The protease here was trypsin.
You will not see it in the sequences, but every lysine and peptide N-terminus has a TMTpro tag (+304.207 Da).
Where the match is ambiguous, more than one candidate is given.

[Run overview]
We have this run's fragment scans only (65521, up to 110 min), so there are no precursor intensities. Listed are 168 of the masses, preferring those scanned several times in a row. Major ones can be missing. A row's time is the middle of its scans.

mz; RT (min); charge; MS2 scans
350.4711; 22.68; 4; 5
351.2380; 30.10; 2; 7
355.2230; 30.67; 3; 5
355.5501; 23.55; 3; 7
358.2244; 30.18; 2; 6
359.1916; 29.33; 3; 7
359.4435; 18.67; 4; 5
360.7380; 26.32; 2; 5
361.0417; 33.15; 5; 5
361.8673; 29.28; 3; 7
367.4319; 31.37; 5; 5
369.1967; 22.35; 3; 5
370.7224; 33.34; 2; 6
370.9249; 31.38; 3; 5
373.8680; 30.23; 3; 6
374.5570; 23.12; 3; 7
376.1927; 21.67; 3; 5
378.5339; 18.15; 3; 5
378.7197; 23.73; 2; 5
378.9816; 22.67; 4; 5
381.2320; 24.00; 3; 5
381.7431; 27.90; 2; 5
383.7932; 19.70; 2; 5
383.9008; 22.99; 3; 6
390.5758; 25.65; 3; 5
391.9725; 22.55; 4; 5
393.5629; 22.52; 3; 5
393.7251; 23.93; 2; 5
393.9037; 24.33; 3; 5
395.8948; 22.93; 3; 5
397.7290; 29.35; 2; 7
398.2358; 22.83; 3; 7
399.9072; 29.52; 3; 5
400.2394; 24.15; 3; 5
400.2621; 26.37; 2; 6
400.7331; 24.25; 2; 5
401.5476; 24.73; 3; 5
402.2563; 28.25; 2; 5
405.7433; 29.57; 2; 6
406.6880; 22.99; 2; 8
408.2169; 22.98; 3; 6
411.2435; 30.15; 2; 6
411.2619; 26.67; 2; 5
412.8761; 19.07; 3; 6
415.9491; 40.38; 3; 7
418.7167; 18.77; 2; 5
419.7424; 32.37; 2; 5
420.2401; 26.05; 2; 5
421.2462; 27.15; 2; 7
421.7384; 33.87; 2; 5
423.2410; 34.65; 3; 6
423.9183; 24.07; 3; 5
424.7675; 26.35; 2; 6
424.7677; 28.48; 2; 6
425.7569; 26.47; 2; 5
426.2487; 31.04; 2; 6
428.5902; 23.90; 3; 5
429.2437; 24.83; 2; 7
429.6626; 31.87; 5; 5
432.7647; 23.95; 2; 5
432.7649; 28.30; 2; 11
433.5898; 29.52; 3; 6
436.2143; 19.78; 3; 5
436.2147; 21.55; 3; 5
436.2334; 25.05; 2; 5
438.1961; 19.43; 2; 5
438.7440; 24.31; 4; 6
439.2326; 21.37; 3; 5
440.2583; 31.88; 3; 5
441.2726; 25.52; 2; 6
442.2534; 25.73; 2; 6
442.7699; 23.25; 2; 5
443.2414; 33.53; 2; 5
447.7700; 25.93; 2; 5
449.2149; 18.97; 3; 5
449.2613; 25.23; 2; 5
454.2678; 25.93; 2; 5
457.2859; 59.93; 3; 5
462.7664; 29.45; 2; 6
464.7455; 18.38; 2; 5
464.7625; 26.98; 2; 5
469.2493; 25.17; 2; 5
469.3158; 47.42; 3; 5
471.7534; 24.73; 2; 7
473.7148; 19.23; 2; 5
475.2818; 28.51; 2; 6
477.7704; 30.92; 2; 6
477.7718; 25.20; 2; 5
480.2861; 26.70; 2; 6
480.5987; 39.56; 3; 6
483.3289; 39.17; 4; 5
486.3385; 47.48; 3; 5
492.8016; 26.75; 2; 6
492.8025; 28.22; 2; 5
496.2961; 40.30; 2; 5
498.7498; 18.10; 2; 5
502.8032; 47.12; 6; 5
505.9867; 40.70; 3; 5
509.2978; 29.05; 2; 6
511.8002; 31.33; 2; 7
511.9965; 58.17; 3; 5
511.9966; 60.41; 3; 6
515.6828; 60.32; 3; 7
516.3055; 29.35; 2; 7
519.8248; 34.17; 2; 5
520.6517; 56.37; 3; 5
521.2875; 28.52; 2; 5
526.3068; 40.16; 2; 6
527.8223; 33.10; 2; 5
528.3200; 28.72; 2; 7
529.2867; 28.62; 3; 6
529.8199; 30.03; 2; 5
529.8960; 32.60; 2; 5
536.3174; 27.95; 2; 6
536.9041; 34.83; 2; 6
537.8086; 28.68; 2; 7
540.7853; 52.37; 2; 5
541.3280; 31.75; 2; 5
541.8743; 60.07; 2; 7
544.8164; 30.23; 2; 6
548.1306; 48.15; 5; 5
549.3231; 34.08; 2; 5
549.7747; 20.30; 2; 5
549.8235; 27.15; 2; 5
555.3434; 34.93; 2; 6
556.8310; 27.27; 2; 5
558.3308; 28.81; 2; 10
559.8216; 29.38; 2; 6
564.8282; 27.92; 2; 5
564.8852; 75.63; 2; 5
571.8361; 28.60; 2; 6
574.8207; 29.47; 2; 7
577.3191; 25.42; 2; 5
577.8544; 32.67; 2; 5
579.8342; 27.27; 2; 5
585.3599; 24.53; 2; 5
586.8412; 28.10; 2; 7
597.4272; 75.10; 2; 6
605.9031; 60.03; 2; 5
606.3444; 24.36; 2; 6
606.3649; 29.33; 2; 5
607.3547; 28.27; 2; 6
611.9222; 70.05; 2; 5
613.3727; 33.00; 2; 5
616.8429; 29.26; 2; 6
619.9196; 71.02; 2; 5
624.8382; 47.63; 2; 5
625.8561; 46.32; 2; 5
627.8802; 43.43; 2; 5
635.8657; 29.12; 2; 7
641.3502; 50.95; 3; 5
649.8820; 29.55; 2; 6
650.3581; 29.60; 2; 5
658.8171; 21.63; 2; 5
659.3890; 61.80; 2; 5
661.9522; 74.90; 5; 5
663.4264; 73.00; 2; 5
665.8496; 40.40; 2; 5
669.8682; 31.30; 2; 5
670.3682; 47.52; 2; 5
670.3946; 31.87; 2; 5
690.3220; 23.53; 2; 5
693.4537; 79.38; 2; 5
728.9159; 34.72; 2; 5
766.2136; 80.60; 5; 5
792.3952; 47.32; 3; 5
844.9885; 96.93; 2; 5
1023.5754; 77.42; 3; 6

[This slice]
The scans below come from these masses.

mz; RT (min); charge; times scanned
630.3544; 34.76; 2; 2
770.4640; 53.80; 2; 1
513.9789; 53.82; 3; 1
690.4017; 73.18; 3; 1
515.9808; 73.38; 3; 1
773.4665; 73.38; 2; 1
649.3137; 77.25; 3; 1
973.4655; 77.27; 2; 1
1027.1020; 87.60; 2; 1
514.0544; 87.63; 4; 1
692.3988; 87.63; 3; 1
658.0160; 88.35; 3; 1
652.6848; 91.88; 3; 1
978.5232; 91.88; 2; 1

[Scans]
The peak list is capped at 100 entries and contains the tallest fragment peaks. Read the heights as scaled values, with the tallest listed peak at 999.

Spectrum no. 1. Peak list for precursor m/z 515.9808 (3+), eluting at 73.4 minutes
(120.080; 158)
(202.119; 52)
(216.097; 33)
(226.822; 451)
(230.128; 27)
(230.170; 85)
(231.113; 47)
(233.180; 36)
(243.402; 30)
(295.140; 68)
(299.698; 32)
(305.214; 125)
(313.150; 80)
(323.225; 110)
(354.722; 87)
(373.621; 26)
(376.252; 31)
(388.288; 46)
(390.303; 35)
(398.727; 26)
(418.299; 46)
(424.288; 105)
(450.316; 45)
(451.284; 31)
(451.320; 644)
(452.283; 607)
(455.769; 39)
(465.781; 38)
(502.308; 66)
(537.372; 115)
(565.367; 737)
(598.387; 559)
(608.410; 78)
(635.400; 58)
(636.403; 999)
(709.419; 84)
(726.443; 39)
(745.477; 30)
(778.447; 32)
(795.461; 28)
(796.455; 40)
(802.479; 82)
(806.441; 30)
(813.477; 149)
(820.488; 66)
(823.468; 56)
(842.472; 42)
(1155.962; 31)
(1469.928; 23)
Labelled peaks:
mz,ion
120.080,imm F
216.097,internal SQ
295.140,internal PSQ-H2O
299.698,y2++
305.214,intact tag
313.150,internal PSQ
398.727,y4-NH3++
424.288,a1
451.320,y1
452.283,b1
455.769,y5++
537.372,a2
565.367,b2
598.387,y2
608.410,a3
636.403,b3
709.419,y3-NH3
726.443,y3
795.461,y4-H2O
796.455,y4-NH3
802.479,b5-H2O
813.477,y4
820.488,b5
Match: FIAPSQFK (99%)

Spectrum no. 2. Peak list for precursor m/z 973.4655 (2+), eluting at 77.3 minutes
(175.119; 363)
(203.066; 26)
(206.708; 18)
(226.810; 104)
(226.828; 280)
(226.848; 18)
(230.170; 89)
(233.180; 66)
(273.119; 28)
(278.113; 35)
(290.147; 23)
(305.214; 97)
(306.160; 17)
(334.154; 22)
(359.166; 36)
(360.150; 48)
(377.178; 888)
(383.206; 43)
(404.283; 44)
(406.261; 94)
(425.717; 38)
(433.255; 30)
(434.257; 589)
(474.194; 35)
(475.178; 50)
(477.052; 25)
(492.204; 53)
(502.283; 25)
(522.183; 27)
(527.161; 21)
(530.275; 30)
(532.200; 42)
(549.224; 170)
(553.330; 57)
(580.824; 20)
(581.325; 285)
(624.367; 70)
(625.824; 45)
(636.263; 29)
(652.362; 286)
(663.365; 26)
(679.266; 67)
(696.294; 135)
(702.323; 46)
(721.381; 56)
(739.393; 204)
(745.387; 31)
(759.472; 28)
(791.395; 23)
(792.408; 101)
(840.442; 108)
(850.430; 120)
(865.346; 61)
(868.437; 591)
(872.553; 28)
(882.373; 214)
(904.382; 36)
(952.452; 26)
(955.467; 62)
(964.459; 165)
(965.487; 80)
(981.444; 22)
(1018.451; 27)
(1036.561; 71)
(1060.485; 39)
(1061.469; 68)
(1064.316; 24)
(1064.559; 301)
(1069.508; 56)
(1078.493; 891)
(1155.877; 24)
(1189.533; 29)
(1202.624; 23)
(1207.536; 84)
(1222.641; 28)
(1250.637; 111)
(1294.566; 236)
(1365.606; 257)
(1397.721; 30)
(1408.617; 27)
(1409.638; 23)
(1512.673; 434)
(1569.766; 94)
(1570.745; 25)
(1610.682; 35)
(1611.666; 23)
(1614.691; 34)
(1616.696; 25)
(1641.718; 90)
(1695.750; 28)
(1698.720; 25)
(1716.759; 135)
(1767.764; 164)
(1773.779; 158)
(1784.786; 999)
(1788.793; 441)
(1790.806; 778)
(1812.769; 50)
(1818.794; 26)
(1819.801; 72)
Labelled peaks:
mz,ion
175.119,y1
203.066,internal DS
273.119,y2-NH3
290.147,y2
305.214,intact tag
306.160,internal WF-CO
334.154,internal WF
359.166,y3-H2O
360.150,y3-NH3
377.178,y3
383.206,internal PVW
406.261,a1
434.257,b1
474.194,y4-H2O
475.178,y4-NH3
492.204,y4
530.275,internal PVWF
532.200,y5-NH3
549.224,y5
553.330,a2
581.325,b2
624.367,a3
652.362,b3
679.266,y6-NH3
696.294,y6
702.323,internal PVWFGD
721.381,b4-H2O
739.393,b4
840.442,a5
850.430,b5-H2O
865.346,y7-NH3
868.437,b5
882.373,y7
964.459,precursor-H2O++
965.487,b6
981.444,y8
1036.561,a7
1060.485,y9-H2O
1061.469,y9-NH3
1064.559,b7
1078.493,y9
1189.533,y10-H2O
1207.536,y10
1222.641,a8
1250.637,b8
1294.566,y11
1365.606,y12
1512.673,y13
1569.766,b11
Match: EFASEPVWFGDSDR (99%)

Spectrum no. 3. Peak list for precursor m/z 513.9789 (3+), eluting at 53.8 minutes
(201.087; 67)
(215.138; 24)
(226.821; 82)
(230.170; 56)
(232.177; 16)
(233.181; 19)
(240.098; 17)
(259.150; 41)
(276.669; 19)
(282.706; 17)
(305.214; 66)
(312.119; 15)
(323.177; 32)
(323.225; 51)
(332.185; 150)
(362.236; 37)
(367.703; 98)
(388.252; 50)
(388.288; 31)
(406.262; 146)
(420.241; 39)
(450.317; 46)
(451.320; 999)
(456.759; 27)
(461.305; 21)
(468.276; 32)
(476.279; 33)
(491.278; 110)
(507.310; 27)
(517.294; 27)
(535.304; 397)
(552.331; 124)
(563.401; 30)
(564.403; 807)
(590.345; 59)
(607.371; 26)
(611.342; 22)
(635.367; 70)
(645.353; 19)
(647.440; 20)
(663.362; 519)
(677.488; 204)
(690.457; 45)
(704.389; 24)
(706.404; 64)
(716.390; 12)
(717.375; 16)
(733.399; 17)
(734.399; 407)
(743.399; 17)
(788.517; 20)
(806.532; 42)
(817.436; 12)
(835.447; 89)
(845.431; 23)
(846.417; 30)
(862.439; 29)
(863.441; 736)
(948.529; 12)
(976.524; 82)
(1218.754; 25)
Labelled peaks:
mz,ion
201.087,internal AE
282.706,y2++
305.214,intact tag
406.262,b1
451.320,y1
507.310,a2
517.294,b2-H2O
535.304,b2
564.403,y2
635.367,a3
645.353,b3-H2O
663.362,b3
677.488,y3
706.404,a4
716.390,b4-H2O
717.375,b4-NH3
734.399,b4
788.517,y4-H2O
806.532,y4
835.447,a5
845.431,b5-H2O
846.417,b5-NH3
863.441,b5
948.529,a6
976.524,b6
Match: TEQAEIIK (99%)

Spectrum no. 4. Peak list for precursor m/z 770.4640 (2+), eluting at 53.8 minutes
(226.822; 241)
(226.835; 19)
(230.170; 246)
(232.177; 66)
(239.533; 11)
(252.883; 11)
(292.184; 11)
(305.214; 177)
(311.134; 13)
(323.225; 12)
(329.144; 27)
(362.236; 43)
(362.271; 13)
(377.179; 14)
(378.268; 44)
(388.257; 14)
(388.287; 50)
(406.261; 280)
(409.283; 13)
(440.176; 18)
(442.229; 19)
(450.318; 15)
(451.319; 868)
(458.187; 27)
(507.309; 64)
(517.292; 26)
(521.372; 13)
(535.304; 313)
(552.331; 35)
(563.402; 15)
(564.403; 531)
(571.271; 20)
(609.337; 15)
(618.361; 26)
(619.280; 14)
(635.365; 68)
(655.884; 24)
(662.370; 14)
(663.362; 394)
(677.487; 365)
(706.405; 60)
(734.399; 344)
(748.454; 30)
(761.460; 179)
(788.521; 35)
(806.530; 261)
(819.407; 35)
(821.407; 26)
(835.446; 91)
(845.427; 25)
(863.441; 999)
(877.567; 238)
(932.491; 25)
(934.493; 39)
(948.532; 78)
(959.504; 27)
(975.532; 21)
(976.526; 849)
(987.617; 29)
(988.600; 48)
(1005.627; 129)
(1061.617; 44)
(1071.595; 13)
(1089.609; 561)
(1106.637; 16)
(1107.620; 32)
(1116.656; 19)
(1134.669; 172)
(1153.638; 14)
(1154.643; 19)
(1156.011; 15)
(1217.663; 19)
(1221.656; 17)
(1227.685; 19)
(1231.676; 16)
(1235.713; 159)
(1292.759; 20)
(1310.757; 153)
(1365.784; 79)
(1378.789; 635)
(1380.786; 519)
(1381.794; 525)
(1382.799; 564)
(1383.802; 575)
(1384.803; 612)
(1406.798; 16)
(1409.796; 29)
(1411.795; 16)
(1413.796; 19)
Same neutral mass as scan 3, in a different charge state and at about the same time. Shared peaks include that scan's b3, b4, b5, b6, y1, y2, y3 and y4.
Labelled peaks:
mz,ion
305.214,intact tag
311.134,internal EQA-H2O
329.144,internal EQA
378.268,a1
406.261,b1
442.229,internal QAEI
451.319,y1
458.187,internal EQAE
507.309,a2
517.292,b2-H2O
535.304,b2
564.403,y2
635.365,a3
663.362,b3
677.487,y3
706.405,a4
734.399,b4
761.460,precursor-H2O++
788.521,y4-H2O
806.530,y4
835.446,a5
845.427,b5-H2O
863.441,b5
877.567,y5
948.532,a6
959.504,b6-NH3
976.526,b6
987.617,y6-H2O
988.600,y6-NH3
1005.627,y6
1061.617,a7
1071.595,b7-H2O
1089.609,b7
1116.656,y7-H2O
1134.669,y7
Match: TEQAEIIK (99%)

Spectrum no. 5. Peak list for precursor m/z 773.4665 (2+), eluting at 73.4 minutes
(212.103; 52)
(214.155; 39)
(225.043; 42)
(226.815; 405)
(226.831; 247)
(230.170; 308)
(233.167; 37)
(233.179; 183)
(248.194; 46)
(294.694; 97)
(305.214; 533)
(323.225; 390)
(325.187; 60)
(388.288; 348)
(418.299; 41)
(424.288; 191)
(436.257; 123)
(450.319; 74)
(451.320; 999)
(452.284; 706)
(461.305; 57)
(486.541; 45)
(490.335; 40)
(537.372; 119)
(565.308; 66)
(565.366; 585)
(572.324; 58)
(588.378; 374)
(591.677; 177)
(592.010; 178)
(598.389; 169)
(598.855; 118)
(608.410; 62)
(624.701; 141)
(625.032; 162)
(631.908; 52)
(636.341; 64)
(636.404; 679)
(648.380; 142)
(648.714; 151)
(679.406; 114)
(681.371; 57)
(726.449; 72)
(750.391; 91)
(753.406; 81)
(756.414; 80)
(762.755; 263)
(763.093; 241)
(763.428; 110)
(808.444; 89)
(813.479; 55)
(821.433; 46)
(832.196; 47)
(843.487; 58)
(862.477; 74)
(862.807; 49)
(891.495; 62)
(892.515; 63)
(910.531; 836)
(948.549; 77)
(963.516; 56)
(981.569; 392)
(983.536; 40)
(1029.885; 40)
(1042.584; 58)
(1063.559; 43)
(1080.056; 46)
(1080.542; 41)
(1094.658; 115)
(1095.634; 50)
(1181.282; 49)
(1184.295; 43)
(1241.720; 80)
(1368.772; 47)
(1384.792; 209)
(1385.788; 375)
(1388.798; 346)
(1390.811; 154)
The same neutral mass as scan 1, in a different charge state and at about the same time. Shared peaks include that scan's b1, b2, b3, y1, y2, y3 and y4.
Labelled peaks:
mz,ion
305.214,intact tag
424.288,a1
451.320,y1
452.284,b1
537.372,a2
565.366,b2
598.389,y2
608.410,a3
636.404,b3
726.449,y3
813.479,y4
892.515,y5-H2O
910.531,y5
948.549,b6
981.569,y6
1094.658,y7
Match: FIAPSQFK (99%)

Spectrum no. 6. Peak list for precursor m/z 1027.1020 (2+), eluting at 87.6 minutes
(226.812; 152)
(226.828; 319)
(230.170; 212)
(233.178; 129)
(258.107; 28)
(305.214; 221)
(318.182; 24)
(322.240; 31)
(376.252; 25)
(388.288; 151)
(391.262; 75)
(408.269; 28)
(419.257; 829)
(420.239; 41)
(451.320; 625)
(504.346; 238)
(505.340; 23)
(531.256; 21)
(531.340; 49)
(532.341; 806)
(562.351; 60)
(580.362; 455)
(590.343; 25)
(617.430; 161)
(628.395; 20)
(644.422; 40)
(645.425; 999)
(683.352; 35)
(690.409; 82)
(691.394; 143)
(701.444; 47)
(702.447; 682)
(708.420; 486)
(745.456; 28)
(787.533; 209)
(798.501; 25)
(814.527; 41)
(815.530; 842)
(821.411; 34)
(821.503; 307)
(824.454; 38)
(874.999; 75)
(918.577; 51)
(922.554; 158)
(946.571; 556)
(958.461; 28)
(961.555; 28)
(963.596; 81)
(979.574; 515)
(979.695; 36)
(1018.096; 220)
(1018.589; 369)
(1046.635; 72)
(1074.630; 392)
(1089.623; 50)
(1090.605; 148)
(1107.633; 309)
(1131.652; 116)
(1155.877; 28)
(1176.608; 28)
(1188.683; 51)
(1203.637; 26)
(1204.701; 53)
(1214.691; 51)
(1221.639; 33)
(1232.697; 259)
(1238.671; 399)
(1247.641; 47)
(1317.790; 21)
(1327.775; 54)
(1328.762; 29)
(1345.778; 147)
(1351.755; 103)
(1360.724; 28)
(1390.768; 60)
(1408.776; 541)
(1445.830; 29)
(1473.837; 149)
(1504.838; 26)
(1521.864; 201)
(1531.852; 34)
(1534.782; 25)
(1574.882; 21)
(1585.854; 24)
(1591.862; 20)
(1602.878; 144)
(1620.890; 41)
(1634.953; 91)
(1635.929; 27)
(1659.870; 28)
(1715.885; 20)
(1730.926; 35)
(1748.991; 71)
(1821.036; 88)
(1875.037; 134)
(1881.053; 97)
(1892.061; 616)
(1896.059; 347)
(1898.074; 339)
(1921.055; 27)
Labelled peaks:
mz,ion
258.107,internal QE
305.214,intact tag
391.262,a1
419.257,b1
451.320,y1
504.346,a2
532.341,b2
562.351,y2-H2O
580.362,y2
617.430,a3
628.395,b3-NH3
645.425,b3
690.409,y3-H2O
691.394,y3-NH3
702.447,b4
708.420,y3
787.533,a5
798.501,b5-NH3
815.530,b5
821.503,y4
918.577,a6
922.554,y5
946.571,b6
961.555,y6-H2O
979.574,y6
1018.096,precursor-H2O++
1018.589,precursor-NH3++
1046.635,a7
1074.630,b7
1089.623,y7-H2O
1090.605,y7-NH3
1107.633,y7
1131.652,b8
1204.701,a9
1214.691,b9-H2O
1221.639,y8-NH3
1232.697,b9
1238.671,y8
1317.790,a10
1327.775,b10-H2O
1328.762,b10-NH3
1345.778,b10
1351.755,y9
1390.768,y10-H2O
1408.776,y10
1473.837,b11
1504.838,y11-NH3
1521.864,y11
1574.882,a12
1585.854,b12-NH3
1602.878,b12
1634.953,y12
Match: NLLGLMQGTLQEK (99%)

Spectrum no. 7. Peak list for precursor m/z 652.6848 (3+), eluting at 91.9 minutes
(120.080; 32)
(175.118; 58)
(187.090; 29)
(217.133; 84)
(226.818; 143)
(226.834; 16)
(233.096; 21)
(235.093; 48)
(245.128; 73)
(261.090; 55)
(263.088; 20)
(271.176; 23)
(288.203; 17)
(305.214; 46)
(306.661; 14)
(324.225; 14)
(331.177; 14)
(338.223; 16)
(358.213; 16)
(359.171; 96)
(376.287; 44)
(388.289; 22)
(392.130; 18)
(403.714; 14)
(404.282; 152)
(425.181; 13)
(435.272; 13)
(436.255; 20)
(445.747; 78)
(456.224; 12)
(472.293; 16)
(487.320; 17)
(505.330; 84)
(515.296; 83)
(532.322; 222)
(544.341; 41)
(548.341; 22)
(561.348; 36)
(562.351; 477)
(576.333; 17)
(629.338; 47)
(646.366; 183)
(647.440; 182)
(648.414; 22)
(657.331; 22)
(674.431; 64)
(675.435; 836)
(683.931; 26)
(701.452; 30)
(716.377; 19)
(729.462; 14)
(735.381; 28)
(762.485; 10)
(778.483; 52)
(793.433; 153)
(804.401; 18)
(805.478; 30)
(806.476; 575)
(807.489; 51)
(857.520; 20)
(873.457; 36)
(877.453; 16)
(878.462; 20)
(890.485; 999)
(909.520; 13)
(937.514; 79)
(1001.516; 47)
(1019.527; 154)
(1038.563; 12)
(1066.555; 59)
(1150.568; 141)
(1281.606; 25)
Labelled peaks:
mz,ion
120.080,imm F
175.118,y1
217.133,internal PF-CO
233.096,internal ME-CO
235.093,internal MM-CO
245.128,internal PF
261.090,internal ME
263.088,internal MM
271.176,y2-NH3
288.203,y2
305.214,intact tag
358.213,internal PFL
359.171,internal PFN
376.287,a1
392.130,internal MME
404.282,b1
435.272,y3
445.747,y7++
456.224,internal PFNP
487.320,b2-H2O
505.330,b2
515.296,y4-NH3
532.322,y4
544.341,b3-H2O
562.351,b3
629.338,y5-NH3
646.366,y5
647.440,a4
675.435,b4
716.377,internal PFNPFL
778.483,a5
793.433,y6
806.476,b5
873.457,y7-NH3
890.485,y7
909.520,a6
937.514,b6
1001.516,y8-H2O
1019.527,y8
1038.563,a7
1066.555,b7
1150.568,y9
1281.606,y10
Match: VTGIMMEPFNPFLR (99%)

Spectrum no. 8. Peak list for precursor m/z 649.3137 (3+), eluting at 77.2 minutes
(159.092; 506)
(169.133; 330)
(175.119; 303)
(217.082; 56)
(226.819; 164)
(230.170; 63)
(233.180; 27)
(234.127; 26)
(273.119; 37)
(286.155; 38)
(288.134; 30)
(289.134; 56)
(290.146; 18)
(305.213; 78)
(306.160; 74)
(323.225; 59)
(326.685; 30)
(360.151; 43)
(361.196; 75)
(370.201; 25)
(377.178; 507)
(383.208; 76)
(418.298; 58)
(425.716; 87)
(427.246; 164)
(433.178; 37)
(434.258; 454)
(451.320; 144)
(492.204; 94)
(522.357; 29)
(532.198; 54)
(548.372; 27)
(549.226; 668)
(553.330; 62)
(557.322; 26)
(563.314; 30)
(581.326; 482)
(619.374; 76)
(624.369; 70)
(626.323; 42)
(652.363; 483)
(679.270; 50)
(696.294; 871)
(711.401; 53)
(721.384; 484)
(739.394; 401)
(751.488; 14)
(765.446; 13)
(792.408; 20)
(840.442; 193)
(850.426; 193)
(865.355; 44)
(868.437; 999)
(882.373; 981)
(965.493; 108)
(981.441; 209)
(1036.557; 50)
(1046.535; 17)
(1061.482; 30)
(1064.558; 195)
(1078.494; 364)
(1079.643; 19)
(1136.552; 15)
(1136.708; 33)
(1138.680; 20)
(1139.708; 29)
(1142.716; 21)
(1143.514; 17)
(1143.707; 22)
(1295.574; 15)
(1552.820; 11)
The same neutral mass as scan 2, at another charge and at about the same time. Shared peaks include that scan's y2, y3, y4, y5, y6, y7, y8 and y9.
Labelled peaks:
mz,ion
159.092,imm W
175.119,y1
217.082,internal SE
273.119,y2-NH3
286.155,internal VW
290.146,y2
305.213,intact tag
360.151,y3-NH3
377.178,y3
383.208,internal PVW
433.178,y7-NH3++
434.258,b1
492.204,y4
532.198,y5-NH3
549.226,y5
553.330,a2
563.314,b2-H2O
581.326,b2
624.369,a3
652.363,b3
679.270,y6-NH3
696.294,y6
711.401,a4
721.384,b4-H2O
739.394,b4
840.442,a5
850.426,b5-H2O
865.355,y7-NH3
868.437,b5
882.373,y7
965.493,b6
981.441,y8
1036.557,a7
1064.558,b7
1078.494,y9
Match: EFASEPVWFGDSDR (99%)

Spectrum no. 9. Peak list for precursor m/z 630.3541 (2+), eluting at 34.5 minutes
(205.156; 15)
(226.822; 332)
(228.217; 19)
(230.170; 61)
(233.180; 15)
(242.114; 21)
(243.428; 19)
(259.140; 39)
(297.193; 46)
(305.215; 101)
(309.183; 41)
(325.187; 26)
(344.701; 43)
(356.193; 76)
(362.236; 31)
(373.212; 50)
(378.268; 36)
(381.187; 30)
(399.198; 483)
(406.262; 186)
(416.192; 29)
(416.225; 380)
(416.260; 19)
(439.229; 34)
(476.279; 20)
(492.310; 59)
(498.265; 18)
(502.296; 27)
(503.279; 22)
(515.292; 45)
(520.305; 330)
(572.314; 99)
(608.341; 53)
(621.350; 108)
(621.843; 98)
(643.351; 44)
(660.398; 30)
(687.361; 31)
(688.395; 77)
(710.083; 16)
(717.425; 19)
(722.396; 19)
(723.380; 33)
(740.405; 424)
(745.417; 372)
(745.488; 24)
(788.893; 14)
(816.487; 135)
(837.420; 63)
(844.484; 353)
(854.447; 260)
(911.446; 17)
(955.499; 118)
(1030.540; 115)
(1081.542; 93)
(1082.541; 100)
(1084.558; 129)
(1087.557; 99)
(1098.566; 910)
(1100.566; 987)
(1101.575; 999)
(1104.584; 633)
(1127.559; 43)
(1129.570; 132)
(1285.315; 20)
Labelled peaks:
mz,ion
242.114,internal PGS
305.215,intact tag
325.187,internal PAGV
378.268,a1
399.198,y4-NH3
406.262,b1
416.225,y4
492.310,a2
498.265,y5-NH3
502.296,b2-H2O
503.279,b2-NH3
515.292,y5
520.305,b2
572.314,y6
621.350,precursor-H2O++
621.843,precursor-NH3++
643.351,y7
660.398,a4
688.395,b4
717.425,a5
722.396,y8-H2O
723.380,y8-NH3
740.405,y8
745.417,b5
816.487,a6
837.420,y9-NH3
844.484,b6
854.447,y9
Match: TNPAGVPGSR (99%)

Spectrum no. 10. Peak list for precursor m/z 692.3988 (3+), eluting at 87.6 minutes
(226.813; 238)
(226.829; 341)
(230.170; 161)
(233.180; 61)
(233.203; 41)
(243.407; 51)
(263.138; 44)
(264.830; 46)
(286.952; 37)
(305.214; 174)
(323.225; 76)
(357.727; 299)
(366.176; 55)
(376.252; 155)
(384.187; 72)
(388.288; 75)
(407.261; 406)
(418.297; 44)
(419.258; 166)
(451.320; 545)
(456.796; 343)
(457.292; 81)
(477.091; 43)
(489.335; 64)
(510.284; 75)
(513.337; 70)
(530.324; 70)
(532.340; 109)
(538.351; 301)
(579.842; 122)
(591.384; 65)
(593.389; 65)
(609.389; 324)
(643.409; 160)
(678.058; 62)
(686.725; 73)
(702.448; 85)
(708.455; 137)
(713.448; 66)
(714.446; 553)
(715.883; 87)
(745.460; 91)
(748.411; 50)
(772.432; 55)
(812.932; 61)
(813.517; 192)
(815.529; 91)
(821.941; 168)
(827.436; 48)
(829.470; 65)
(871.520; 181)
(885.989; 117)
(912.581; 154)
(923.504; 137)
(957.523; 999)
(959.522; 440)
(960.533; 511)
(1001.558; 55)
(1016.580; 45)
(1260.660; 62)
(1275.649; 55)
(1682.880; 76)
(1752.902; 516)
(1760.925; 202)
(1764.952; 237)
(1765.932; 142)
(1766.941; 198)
Labelled peaks:
mz,ion
305.214,intact tag
419.258,b1
451.320,y1
532.340,b2
686.725,precursor-NH3+++
702.448,b4
715.883,y10++
772.432,y11++
815.529,b5
1001.558,y6
1260.660,y8
Match: NLLGLMQGTLQEK with a sodium ion in place of a proton (+21.982 Da); the site is not settled (40%)

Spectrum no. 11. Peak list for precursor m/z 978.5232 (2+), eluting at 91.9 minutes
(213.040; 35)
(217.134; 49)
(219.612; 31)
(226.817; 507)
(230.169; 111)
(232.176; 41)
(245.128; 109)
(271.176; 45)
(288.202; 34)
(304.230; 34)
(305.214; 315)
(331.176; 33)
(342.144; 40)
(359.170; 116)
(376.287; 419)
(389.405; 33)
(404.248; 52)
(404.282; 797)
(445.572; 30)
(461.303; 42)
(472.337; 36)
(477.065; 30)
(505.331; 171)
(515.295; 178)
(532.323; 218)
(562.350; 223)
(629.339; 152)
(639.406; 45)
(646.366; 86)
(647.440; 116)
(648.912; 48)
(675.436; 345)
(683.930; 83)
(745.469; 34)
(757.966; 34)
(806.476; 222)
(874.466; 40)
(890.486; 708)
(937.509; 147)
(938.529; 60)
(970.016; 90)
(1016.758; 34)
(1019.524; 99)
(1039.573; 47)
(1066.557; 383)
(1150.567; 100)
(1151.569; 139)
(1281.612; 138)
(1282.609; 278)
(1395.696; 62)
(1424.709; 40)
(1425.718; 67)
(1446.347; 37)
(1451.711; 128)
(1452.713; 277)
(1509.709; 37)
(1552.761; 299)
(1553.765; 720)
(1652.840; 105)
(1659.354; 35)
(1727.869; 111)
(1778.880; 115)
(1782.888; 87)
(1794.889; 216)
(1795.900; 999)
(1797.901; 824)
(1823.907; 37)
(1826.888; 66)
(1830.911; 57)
Same neutral mass as scan 7, in a different charge state and at about the same time. The peaks in common include that scan's b7, y2, y4, y5, y7, y8, y9 and y10.
Labelled peaks:
mz,ion
217.134,internal PF-CO
245.128,internal PF
271.176,y2-NH3
288.202,y2
305.214,intact tag
359.170,internal PFN
376.287,a1
404.282,b1
505.331,b2
515.295,y4-NH3
532.323,y4
562.350,b3
629.339,y5-NH3
646.366,y5
647.440,a4
675.436,b4
806.476,b5
890.486,y7
937.509,b6
970.016,precursor-NH3++
1019.524,y8
1066.557,b7
1150.567,y9
1151.569,y9 13C
1281.612,y10
1424.709,b10
1425.718,b10 13C
1451.711,y12
1552.761,y13
Match: VTGIMMEPFNPFLR (99%)

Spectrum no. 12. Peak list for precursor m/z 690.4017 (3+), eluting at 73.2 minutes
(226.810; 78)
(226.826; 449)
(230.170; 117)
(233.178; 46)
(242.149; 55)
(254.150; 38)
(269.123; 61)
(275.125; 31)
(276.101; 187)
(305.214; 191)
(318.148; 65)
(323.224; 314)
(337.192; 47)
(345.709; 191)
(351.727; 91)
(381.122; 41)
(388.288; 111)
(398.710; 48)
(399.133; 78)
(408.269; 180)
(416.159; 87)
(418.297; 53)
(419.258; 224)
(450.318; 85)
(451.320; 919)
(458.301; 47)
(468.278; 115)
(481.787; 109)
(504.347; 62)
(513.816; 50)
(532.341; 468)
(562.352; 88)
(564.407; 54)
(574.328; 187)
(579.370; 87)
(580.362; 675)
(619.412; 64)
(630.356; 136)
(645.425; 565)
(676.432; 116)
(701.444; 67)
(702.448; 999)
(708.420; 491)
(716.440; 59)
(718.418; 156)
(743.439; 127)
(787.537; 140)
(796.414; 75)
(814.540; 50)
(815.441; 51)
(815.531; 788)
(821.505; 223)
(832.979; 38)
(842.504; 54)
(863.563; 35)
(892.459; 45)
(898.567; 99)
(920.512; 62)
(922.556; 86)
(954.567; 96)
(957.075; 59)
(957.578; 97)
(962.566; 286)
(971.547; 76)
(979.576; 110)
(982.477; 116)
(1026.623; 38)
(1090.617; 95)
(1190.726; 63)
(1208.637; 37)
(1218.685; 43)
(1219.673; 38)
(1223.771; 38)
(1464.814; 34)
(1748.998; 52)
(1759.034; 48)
Against scan 6, this peptide measures about 15.99 Da heavier. The peaks in common include that scan's b4, b5, y1, y2, y3, y4, y5 and y6. Moved by the same mass: scan 6's b6 to 962.566, b7 to 1090.617.
Labelled peaks:
mz,ion
242.149,internal LQ
276.101,internal M(+15.99)Q
305.214,intact tag
318.148,internal GLM(+15.99)
345.709,y3-H2O++
419.258,b1
451.320,y1
504.347,a2
532.341,b2
562.352,y2-H2O
580.362,y2
645.425,b3
702.448,b4
708.420,y3
787.537,a5
815.531,b5
821.505,y4
898.567,b6-CH4SO
922.556,y5
962.566,b6
979.576,y6
1026.623,b7-CH4SO
1090.617,b7
Match: NLLGLM(+15.99)QGTLQEK (99%)

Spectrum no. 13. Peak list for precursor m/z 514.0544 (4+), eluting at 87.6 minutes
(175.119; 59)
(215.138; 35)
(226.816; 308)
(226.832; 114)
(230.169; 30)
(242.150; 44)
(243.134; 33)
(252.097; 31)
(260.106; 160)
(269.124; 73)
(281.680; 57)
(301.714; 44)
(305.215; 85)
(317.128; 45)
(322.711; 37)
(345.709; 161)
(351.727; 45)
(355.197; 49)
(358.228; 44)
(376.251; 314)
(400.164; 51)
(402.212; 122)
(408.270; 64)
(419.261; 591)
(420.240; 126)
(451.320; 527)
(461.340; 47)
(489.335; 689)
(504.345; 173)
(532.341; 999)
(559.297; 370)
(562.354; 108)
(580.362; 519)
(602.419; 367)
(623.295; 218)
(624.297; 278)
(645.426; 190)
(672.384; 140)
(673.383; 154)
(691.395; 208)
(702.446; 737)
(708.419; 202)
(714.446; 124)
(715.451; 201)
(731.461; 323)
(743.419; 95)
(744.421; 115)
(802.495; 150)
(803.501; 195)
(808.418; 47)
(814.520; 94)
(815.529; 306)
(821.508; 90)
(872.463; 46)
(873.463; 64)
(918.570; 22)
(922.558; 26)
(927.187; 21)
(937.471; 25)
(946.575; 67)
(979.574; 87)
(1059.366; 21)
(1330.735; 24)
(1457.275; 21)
Same neutral mass as scan 6, at another charge and at about the same time. The peaks in common include that scan's b5, b6, y1, y2, y3, y4, y5 and y6.
Labelled peaks:
mz,ion
215.138,internal TL
242.150,internal LQ
260.106,internal MQ
281.680,y2-H2O++
305.215,intact tag
317.128,internal MQG
345.709,y3-H2O++
419.261,b1
451.320,y1
504.345,a2
532.341,b2
562.354,y2-H2O
580.362,y2
645.426,b3
691.395,y3-NH3
702.446,b4
708.419,y3
803.501,y4-H2O
815.529,b5
821.508,y4
922.558,y5
946.575,b6
979.574,y6
Match: NLLGLMQGTLQEK (99%)
Probably co-isolated: ALLEALGM(+15.99)PFR (3+), giving y1 175.119, b2 489.335, b3 602.419, y5 623.295, b4 731.461, b5 802.495

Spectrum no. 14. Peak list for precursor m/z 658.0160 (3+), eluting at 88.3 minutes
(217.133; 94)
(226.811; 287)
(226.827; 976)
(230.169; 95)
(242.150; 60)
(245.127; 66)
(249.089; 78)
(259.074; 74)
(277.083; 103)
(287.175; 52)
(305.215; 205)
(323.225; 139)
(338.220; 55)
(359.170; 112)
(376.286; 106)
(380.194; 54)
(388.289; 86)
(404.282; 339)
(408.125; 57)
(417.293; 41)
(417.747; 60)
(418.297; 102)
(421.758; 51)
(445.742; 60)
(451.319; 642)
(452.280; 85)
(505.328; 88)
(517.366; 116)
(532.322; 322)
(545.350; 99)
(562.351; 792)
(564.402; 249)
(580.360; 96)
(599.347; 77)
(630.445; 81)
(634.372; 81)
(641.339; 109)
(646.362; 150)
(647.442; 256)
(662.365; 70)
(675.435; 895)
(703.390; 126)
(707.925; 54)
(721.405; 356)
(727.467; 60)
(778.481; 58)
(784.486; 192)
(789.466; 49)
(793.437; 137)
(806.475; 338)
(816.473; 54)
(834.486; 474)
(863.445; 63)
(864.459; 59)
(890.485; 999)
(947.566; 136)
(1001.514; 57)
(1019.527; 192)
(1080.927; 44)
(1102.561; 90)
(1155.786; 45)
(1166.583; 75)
Against scan 7, this peptide measures about 15.99 Da heavier. Shared peaks include scan 7's b4, b5, y4, y5, y6, y7, y7++ and y8.
Labelled peaks:
mz,ion
217.133,internal PF-CO
245.127,internal PF
249.089,internal M(+15.99)E-CO
259.074,internal M(+15.99)E-H2O
277.083,internal M(+15.99)E
305.215,intact tag
359.170,internal PFN
376.286,a1
404.282,b1
408.125,internal MM(+15.99)E
445.742,y7++
505.328,b2
532.322,y4
562.351,b3
646.362,y5
647.442,a4
675.435,b4
778.481,a5
793.437,y6
806.475,b5
890.485,y7
1001.514,y8-H2O
1019.527,y8
1102.561,y9-CH4SO
Match: VTGIMM(+15.99)EPFNPFLR (98%)

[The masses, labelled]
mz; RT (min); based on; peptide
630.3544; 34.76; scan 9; TNPAGVPGSR
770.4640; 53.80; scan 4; TEQAEIIK
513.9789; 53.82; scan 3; TEQAEIIK
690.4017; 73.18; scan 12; NLLGLM(+15.99)QGTLQEK
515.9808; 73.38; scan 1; FIAPSQFK
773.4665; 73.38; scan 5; FIAPSQFK
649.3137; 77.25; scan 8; EFASEPVWFGDSDR
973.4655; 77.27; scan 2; EFASEPVWFGDSDR
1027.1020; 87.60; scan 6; NLLGLMQGTLQEK
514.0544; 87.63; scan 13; NLLGLMQGTLQEK
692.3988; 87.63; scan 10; NLLGLMQGTLQEK with a sodium ion in place of a proton (+21.982 Da); the site is not settled (only a guess)
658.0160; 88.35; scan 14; VTGIMM(+15.99)EPFNPFLR
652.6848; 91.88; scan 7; VTGIMMEPFNPFLR
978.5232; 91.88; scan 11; VTGIMMEPFNPFLR